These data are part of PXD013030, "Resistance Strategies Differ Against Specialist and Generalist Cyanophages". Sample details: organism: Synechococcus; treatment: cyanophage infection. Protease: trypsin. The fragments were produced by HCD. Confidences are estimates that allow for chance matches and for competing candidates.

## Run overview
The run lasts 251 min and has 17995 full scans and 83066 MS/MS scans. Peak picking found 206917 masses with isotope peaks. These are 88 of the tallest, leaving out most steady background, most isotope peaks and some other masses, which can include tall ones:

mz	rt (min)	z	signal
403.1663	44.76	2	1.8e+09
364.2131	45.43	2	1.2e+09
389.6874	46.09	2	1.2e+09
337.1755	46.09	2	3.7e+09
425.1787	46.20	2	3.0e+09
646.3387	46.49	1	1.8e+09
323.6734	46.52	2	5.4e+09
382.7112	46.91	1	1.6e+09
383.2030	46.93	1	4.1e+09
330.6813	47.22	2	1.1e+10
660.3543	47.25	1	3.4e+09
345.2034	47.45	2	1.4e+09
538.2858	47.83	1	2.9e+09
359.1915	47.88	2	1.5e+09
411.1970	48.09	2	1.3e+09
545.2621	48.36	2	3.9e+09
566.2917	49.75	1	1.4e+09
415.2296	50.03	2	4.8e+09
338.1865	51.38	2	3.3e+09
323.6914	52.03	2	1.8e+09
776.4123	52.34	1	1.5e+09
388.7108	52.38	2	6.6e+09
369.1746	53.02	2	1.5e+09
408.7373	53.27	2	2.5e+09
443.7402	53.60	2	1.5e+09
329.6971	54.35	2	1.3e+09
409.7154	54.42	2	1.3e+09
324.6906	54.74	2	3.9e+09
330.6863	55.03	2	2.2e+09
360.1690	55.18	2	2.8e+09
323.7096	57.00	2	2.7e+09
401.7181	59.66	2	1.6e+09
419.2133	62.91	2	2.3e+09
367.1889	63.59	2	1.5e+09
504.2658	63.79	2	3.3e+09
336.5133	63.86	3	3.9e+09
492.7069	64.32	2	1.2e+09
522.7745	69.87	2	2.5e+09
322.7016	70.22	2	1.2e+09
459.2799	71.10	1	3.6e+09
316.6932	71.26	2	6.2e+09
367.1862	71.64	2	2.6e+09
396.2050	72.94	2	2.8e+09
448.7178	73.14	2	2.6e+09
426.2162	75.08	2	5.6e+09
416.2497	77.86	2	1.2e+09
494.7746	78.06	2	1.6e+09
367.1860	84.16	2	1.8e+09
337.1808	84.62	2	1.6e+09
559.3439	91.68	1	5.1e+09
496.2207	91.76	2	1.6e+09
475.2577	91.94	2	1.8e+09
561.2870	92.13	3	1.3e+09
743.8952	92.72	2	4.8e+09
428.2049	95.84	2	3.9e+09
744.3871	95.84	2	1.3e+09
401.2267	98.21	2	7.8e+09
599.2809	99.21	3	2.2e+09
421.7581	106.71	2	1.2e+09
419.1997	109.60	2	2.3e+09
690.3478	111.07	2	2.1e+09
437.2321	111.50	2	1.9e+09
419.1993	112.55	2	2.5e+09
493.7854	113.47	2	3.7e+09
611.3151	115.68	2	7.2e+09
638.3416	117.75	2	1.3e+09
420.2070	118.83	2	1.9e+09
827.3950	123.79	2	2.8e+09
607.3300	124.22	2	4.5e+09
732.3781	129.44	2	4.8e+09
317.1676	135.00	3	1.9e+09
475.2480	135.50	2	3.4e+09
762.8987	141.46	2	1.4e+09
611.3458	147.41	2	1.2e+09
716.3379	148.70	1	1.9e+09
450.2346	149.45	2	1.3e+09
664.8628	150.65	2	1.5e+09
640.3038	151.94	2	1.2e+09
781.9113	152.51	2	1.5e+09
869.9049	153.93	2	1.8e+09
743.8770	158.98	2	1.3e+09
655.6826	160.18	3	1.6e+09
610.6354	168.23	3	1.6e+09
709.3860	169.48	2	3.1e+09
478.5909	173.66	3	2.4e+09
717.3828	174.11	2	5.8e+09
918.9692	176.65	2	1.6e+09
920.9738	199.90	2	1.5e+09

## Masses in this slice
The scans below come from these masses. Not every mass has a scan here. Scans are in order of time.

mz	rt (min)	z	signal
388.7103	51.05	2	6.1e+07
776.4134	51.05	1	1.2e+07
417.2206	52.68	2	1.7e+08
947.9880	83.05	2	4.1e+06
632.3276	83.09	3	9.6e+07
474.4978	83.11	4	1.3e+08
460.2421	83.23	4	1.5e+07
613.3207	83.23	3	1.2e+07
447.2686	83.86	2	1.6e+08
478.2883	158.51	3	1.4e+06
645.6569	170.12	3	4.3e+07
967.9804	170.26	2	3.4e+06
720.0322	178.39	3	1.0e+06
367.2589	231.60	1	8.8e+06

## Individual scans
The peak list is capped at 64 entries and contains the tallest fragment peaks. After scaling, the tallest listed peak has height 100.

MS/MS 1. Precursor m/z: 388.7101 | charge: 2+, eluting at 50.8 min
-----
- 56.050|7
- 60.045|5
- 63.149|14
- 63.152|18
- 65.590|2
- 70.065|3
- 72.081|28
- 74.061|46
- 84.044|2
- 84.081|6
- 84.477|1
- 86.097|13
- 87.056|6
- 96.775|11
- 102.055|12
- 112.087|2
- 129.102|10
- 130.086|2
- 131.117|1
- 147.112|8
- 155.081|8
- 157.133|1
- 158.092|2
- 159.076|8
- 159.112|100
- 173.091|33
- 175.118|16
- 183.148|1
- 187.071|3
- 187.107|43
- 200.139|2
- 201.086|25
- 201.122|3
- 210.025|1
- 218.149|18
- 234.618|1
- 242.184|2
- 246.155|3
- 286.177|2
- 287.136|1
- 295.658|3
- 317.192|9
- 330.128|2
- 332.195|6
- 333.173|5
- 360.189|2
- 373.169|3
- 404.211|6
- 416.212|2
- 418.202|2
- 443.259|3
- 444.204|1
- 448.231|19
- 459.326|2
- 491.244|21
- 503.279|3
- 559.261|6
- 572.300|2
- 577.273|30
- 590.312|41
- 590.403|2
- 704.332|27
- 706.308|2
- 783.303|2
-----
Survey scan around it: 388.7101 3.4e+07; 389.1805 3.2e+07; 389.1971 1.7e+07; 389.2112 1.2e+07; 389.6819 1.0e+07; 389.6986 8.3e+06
Proposed peptide: SVVSADAK [almost certain]
Fragment matches:
a1 60.045
V immonium 72.081
K-NH3 immonium 84.081
y1-H2O 129.102
y1-NH3 130.086
y1 147.112
internal-SA 159.076
a2 159.112
internal-AD 187.071
b2 187.107
y2-H2O 200.139
y2-NH3 201.122
y2 218.149
b3 286.177
y6++ 295.658
y3 333.173
internal-VSAD 373.169
y4 404.211
y5 491.244
b6 559.261
y6-H2O 572.300
y6 590.312

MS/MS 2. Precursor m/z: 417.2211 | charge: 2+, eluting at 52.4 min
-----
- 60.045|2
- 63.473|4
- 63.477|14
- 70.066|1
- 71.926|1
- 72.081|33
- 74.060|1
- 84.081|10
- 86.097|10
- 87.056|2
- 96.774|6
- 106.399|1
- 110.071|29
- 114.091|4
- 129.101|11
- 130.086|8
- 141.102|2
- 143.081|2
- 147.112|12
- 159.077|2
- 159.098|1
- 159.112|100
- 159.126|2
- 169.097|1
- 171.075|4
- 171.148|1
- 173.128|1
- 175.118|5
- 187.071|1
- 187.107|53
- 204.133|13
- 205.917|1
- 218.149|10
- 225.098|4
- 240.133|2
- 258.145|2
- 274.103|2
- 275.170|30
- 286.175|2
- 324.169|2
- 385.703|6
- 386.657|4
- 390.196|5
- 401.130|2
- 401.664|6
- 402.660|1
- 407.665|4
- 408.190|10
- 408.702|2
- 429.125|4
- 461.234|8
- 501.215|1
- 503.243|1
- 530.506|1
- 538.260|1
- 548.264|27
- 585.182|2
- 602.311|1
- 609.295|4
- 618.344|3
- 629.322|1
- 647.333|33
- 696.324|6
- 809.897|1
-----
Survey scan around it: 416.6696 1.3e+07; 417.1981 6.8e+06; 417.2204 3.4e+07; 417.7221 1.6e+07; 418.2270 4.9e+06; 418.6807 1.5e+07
Compared with scan 1, the neutral mass is about 57.02 Da heavier. Recurring here: that scan's b2, b3, y1 and y2. Moved by the same mass, divided by the ion's charge: scan 1's y3 to 390.196, y4 to 461.234, y5 to 548.264, y6 to 647.333, y6++ to 324.169.
Proposed peptide: SVVSAD(+57.02)AK [about even]
Fragment matches:
a1 60.045
V immonium 72.081
K-NH3 immonium 84.081
y1-H2O 129.101
y1-NH3 130.086
y1 147.112
internal-SA 159.077
a2 159.112
b2-H2O 169.097
b2 187.107
y2 218.149
internal-VSA-H2O 240.133
internal-VSA 258.145
b3 286.175
y6++ 324.169
y3 390.196
y4 461.234
y5 548.264
y6-H2O 629.322
y6 647.333

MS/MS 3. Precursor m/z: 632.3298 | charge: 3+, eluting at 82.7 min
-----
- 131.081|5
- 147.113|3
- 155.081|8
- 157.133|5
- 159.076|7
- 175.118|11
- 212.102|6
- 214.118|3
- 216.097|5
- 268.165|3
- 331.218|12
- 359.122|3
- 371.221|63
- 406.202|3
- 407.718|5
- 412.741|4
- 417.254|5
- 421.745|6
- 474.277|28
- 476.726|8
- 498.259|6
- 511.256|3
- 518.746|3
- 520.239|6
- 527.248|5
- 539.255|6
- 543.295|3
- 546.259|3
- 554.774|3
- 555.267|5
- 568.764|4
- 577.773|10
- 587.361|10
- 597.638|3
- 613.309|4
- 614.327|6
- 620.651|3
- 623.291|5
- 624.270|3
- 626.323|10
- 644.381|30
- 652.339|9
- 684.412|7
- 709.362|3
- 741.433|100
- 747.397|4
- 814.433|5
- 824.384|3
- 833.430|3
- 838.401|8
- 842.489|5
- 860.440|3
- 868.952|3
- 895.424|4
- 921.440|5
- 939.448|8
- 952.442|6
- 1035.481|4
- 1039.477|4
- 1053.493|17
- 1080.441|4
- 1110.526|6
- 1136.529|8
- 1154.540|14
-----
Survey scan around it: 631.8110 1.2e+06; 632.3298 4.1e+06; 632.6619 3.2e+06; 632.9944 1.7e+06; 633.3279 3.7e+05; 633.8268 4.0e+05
Proposed peptide: ASATAHIGETNTPGLGGK(+57.02)R [more likely than not]
Fragment matches:
a2 131.081
internal-PG 155.081
b2 159.076
y1 175.118
b3-H2O 212.102
internal-TN 216.097
internal-PGL 268.165
y7++ 371.221
y8-H2O++ 412.741
y3 417.254
y8++ 421.745
y4 474.277
a6 511.256
b11++ 527.248
b6 539.255
b12-H2O++ 568.764
b12++ 577.773
y5 587.361
y12-H2O++ 613.309
parent-H2O+++ 626.323
y6 644.381
b7 652.339
b8 709.362
y7 741.433
y14++ 747.397
y16++ 833.430
b9 838.401
y8 842.489
y17-NH3++ 860.440
y17++ 868.952
b10-H2O 921.440
b10 939.448
b11-H2O 1035.481
b11 1053.493
b12-H2O 1136.529
b12 1154.540

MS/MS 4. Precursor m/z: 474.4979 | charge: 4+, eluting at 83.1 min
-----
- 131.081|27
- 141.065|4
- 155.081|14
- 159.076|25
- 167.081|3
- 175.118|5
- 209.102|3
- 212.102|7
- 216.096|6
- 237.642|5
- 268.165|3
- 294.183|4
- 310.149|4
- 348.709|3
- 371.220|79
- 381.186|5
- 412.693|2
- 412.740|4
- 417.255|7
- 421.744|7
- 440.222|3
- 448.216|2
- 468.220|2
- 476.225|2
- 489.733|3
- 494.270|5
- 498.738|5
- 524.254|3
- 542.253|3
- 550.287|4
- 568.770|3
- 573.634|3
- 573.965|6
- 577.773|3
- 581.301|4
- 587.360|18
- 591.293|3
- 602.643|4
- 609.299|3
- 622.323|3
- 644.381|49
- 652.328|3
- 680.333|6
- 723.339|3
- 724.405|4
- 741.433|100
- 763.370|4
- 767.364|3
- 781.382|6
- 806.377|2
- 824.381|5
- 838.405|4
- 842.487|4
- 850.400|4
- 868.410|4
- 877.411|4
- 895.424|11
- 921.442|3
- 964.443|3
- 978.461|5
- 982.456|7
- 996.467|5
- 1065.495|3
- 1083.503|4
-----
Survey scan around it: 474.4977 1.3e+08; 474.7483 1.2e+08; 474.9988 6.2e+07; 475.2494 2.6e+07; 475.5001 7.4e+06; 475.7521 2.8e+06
Proposed peptide: ASATAHIGETNTPGLGGK(+57.02)R [more likely than not]
Fragment matches:
a2 131.081
b2-H2O 141.065
internal-PG 155.081
b2 159.076
y1 175.118
internal-AH 209.102
b3-H2O 212.102
internal-TN 216.096
y4++ 237.642
internal-PGL 268.165
y5++ 294.183
internal-TAH 310.149
y7++ 371.220
internal-ATAH 381.186
y8-H2O++ 412.740
y3 417.255
y8++ 421.744
b12-H2O++ 568.770
b12++ 577.773
y5 587.360
y12++ 622.323
y6 644.381
y7-NH3 724.405
y7 741.433
b9 838.405
y8 842.487
b10-H2O 921.442

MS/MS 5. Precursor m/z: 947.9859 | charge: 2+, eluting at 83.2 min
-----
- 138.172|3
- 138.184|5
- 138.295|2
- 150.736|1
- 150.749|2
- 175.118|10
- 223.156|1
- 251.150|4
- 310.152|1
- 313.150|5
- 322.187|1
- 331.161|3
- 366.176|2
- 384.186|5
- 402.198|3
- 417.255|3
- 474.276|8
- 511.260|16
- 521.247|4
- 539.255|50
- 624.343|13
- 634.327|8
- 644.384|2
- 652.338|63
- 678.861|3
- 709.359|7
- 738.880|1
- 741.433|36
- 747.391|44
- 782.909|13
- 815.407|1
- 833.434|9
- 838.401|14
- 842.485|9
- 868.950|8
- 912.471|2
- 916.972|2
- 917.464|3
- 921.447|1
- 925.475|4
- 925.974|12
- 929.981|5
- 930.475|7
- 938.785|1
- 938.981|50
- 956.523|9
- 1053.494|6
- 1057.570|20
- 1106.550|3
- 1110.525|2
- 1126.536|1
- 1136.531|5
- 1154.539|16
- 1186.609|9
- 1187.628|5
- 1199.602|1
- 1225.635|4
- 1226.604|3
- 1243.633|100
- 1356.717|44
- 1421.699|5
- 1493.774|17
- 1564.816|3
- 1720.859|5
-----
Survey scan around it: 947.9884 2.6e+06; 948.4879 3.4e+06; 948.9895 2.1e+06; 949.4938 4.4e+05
Proposed peptide: ASATAHIGETNTPGLGGK(+57.02)R [more likely than not]
Fragment matches:
y1 175.118
internal-HI-CO 223.156
internal-HI 251.150
internal-TAH 310.152
b4-H2O 313.150
internal-AHI 322.187
b4 331.161
b5-H2O 384.186
b5 402.198
y3 417.255
y4 474.276
a6 511.260
b6-H2O 521.247
b6 539.255
a7 624.343
b7-H2O 634.327
y6 644.384
b7 652.338
y13++ 678.861
b8 709.359
y14-NH3++ 738.880
y7 741.433
y14++ 747.391
y15++ 782.909
y16++ 833.434
b9 838.401
y8 842.485
y17++ 868.950
y18++ 912.471
b10-H2O 921.447
parent-H2O++ 938.981
y9 956.523
b11 1053.494
y10 1057.570
a12 1126.536
b12-H2O 1136.531
b12 1154.539
y11 1186.609
y12-NH3 1226.604
y12 1243.633
y13 1356.717
b15 1421.699
y14 1493.774
y15 1564.816
b18 1720.859

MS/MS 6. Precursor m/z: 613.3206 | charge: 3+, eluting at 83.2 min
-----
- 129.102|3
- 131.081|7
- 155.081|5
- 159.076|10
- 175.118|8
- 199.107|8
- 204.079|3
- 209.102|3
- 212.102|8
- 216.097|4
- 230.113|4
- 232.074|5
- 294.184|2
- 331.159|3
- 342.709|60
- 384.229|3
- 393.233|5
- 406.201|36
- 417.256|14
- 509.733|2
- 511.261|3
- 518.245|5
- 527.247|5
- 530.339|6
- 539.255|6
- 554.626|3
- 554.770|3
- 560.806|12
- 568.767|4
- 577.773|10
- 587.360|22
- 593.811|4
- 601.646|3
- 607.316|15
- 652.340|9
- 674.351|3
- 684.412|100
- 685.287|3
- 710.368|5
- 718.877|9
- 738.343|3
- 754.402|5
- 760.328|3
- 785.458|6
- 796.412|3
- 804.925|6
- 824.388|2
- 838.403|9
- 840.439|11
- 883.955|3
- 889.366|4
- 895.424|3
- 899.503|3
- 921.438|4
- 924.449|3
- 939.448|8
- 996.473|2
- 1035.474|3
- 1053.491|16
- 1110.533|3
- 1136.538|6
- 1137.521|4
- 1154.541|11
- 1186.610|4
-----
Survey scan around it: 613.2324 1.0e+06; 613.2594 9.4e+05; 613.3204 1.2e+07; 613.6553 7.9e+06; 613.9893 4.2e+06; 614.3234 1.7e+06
Proposed peptide: ASATAHIGETNTPGLGGKR [almost certain]
Fragment matches:
a2 131.081
internal-PG 155.081
b2 159.076
y1 175.118
internal-TP 199.107
internal-AH 209.102
b3-H2O 212.102
internal-TN 216.097
b3 230.113
y6++ 294.184
b4 331.159
y7++ 342.709
y8-H2O++ 384.229
y8++ 393.233
y4 417.256
a6 511.261
b11-H2O++ 518.245
b11++ 527.247
y5 530.339
b6 539.255
b12-H2O++ 568.767
b12++ 577.773
y6 587.360
y12++ 593.811
parent-H2O+++ 607.316
b7 652.340
y7 684.412
y14-NH3++ 710.368
y14++ 718.877
y15++ 754.402
y8 785.458
y16-NH3++ 796.412
y16++ 804.925
b9 838.403
y17++ 840.439
y18++ 883.955
y9 899.503
b10-H2O 921.438
b10 939.448
b11-H2O 1035.474
b11 1053.491
b12-H2O 1136.538
b12-NH3 1137.521
b12 1154.541
y12 1186.610

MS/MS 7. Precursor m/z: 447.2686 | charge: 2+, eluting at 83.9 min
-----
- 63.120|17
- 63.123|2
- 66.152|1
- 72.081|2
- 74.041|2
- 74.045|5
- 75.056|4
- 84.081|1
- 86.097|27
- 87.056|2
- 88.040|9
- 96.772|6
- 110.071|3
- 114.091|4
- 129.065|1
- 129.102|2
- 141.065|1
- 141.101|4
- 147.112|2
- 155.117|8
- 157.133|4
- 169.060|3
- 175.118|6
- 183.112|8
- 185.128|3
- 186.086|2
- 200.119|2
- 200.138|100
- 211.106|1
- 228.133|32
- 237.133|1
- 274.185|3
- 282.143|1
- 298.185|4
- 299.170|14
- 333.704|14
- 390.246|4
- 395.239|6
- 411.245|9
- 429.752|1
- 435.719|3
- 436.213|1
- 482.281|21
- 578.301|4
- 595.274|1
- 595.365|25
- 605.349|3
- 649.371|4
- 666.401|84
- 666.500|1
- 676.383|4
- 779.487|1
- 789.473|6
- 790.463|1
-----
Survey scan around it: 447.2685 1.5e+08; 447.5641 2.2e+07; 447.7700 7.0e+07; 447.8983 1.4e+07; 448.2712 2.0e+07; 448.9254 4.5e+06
Proposed peptide: NIALAHVR [almost certain]
Fragment matches:
V immonium 72.081
L/I immonium 86.097
a1 87.056
H immonium 110.071
internal-IA-CO 157.133
y1 175.118
internal-IA 185.128
a2 200.138
b2-NH3 211.106
b2 228.133
internal-HV 237.133
y2 274.185
b3-NH3 282.143
y5++ 298.185
b3 299.170
y6++ 333.704
y7++ 390.246
y3 411.245
y4 482.281
y5 595.365
y6-NH3 649.371
y6 666.401
y7 779.487

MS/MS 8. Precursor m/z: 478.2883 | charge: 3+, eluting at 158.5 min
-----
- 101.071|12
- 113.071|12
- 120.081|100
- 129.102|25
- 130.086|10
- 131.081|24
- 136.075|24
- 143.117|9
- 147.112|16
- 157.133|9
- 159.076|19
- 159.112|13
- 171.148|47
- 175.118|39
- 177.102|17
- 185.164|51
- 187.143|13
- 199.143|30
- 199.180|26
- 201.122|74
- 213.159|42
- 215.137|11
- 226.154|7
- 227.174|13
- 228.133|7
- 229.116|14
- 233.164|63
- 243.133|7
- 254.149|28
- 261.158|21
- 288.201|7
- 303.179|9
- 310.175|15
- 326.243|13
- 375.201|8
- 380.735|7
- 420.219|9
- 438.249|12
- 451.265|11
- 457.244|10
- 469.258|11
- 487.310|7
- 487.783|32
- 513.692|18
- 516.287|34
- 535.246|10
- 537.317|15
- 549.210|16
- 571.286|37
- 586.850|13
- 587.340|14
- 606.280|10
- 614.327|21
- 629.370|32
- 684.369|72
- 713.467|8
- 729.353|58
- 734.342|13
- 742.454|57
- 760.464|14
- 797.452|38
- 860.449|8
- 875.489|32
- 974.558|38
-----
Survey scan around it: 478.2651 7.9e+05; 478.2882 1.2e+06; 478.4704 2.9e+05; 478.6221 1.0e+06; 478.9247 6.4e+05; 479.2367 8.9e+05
Proposed peptide: FIVVVDSTK(+57.02)LVR [more likely than not]
Fragment matches:
F immonium 120.081
y1 175.118
a2 233.164
b2 261.158
y6++ 380.735
y7++ 438.249
y8++ 487.783
y9++ 537.317
y10++ 586.850
y6-H2O 742.454
y6 760.464
y7 875.489
y8 974.558

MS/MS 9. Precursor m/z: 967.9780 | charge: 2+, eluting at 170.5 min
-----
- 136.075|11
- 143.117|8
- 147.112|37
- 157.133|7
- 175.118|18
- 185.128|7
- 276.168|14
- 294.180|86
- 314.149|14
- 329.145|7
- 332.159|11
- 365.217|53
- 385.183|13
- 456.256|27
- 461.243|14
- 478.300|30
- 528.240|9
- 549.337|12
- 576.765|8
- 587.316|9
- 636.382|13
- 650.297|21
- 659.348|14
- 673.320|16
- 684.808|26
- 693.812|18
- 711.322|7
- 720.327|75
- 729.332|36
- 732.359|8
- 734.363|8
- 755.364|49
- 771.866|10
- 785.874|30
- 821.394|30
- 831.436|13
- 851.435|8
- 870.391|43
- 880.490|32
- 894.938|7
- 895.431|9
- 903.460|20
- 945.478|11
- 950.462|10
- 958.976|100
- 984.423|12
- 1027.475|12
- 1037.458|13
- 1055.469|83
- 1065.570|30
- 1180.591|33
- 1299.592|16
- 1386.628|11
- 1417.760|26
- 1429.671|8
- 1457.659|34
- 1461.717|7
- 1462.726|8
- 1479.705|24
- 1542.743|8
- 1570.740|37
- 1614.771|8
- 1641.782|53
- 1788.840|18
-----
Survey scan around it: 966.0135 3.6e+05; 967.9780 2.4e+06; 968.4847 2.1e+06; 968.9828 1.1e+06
Proposed peptide: EAVRPSDDNAPFSALAFK [almost certain]
Fragment matches:
y1 147.112
internal-AL-CO 157.133
internal-AL 185.128
y2-H2O 276.168
y2 294.180
internal-PFS-H2O 314.149
internal-PFS 332.159
y3 365.217
b4 456.256
y4 478.300
b10++ 528.240
y5 549.337
b11++ 576.765
internal-PFSALA 587.316
b12++ 650.297
b13-H2O++ 684.808
b13++ 693.812
b14-H2O++ 720.327
b14++ 729.332
b7 755.364
b15++ 785.874
b16++ 821.394
b8 870.391
y8 880.490
y17++ 903.460
parent-H2O++ 958.976
a10 1027.475
b10-H2O 1037.458
b10 1055.469
y10 1065.570
y11 1180.591
b12 1299.592
b13 1386.628
a14 1429.671
b14 1457.659
y14 1479.705
a15 1542.743
b15 1570.740
b16 1641.782
b17 1788.840

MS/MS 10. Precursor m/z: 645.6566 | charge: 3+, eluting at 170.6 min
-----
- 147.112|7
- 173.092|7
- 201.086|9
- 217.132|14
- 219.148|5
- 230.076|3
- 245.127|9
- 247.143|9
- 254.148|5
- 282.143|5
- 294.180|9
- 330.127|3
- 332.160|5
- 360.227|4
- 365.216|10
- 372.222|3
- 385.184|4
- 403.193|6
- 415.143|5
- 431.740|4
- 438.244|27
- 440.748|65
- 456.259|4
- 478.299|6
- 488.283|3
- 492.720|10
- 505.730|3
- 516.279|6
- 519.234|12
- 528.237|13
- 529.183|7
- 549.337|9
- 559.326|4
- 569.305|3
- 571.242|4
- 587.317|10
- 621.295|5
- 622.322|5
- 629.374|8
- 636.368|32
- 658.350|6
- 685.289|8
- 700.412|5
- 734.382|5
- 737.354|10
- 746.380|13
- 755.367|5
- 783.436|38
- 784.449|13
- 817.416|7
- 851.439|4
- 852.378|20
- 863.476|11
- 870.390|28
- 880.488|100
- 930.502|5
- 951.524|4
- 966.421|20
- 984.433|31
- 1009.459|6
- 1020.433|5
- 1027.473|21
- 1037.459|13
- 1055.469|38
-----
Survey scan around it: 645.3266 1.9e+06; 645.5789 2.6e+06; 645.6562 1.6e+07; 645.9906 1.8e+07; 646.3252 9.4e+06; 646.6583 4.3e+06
The same neutral mass as scan 9, at another charge and at about the same time. Shared peaks include scan 9's b10, b10++, y1, y2, y3, y4, y5 and y8.
Proposed peptide: EAVRPSDDNAPFSALAFK [almost certain]
Fragment matches:
y1 147.112
a2 173.092
b2 201.086
internal-PF-CO 217.132
internal-DN 230.076
internal-PF 245.127
b3-H2O 282.143
y2 294.180
internal-PFS 332.160
y3 365.216
internal-APFS 403.193
internal-PSDD 415.143
y8-H2O++ 431.740
b4-H2O 438.244
y8++ 440.748
b4 456.259
y4 478.299
b9++ 492.720
internal-PFSAL 516.279
b10-H2O++ 519.234
b10++ 528.237
internal-PSDDN 529.183
y5 549.337
internal-PFSALA 587.317
b6-H2O 622.322
y6 636.368
b7-H2O 737.354
b7 755.367
y7 783.436
b8-H2O 852.378
b8 870.390
y8 880.488
y9 951.524
b9-H2O 966.421
b9 984.433
a10 1027.473
b10-H2O 1037.459
b10 1055.469

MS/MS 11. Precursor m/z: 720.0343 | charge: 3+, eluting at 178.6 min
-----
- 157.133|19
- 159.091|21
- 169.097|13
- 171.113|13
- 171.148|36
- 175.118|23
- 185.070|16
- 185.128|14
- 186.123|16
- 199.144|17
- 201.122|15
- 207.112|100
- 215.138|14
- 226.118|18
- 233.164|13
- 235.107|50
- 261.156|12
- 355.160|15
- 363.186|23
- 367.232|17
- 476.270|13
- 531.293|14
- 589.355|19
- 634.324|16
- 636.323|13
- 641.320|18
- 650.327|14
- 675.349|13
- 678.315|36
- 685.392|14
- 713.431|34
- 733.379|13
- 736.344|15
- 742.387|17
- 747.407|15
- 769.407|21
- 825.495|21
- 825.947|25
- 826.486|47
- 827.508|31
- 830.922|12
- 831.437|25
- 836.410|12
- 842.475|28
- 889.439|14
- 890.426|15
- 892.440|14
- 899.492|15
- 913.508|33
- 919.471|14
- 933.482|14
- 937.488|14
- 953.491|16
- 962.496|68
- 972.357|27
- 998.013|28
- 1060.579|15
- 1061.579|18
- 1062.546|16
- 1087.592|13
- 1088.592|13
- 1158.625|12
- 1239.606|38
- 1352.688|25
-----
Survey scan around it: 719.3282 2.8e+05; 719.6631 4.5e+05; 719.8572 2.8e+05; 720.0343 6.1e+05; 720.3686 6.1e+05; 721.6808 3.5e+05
Proposed peptide: YAGTDIK(+57.02)LGSDEYVLLSEK [more likely than not]
Fragment matches:
a2 207.112
b2 235.107
y3 363.186
y4 476.270
y5 589.355
y13++ 769.407
y14++ 825.947
y17-H2O++ 953.491
y17++ 962.496
y18++ 998.013
y11 1239.606
y12 1352.688

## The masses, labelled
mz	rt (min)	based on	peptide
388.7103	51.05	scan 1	SVVSADAK
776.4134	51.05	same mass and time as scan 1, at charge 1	SVVSADAK
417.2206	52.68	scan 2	SVVSAD(+57.02)AK (uncertain)
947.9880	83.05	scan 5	ASATAHIGETNTPGLGGK(+57.02)R (uncertain)
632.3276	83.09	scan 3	ASATAHIGETNTPGLGGK(+57.02)R (uncertain)
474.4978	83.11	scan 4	ASATAHIGETNTPGLGGK(+57.02)R (uncertain)
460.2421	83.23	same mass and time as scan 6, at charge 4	ASATAHIGETNTPGLGGKR
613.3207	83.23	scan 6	ASATAHIGETNTPGLGGKR
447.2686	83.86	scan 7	NIALAHVR
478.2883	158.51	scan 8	FIVVVDSTK(+57.02)LVR (uncertain)
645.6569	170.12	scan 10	EAVRPSDDNAPFSALAFK
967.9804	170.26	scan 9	EAVRPSDDNAPFSALAFK
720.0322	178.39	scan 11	YAGTDIK(+57.02)LGSDEYVLLSEK (uncertain)
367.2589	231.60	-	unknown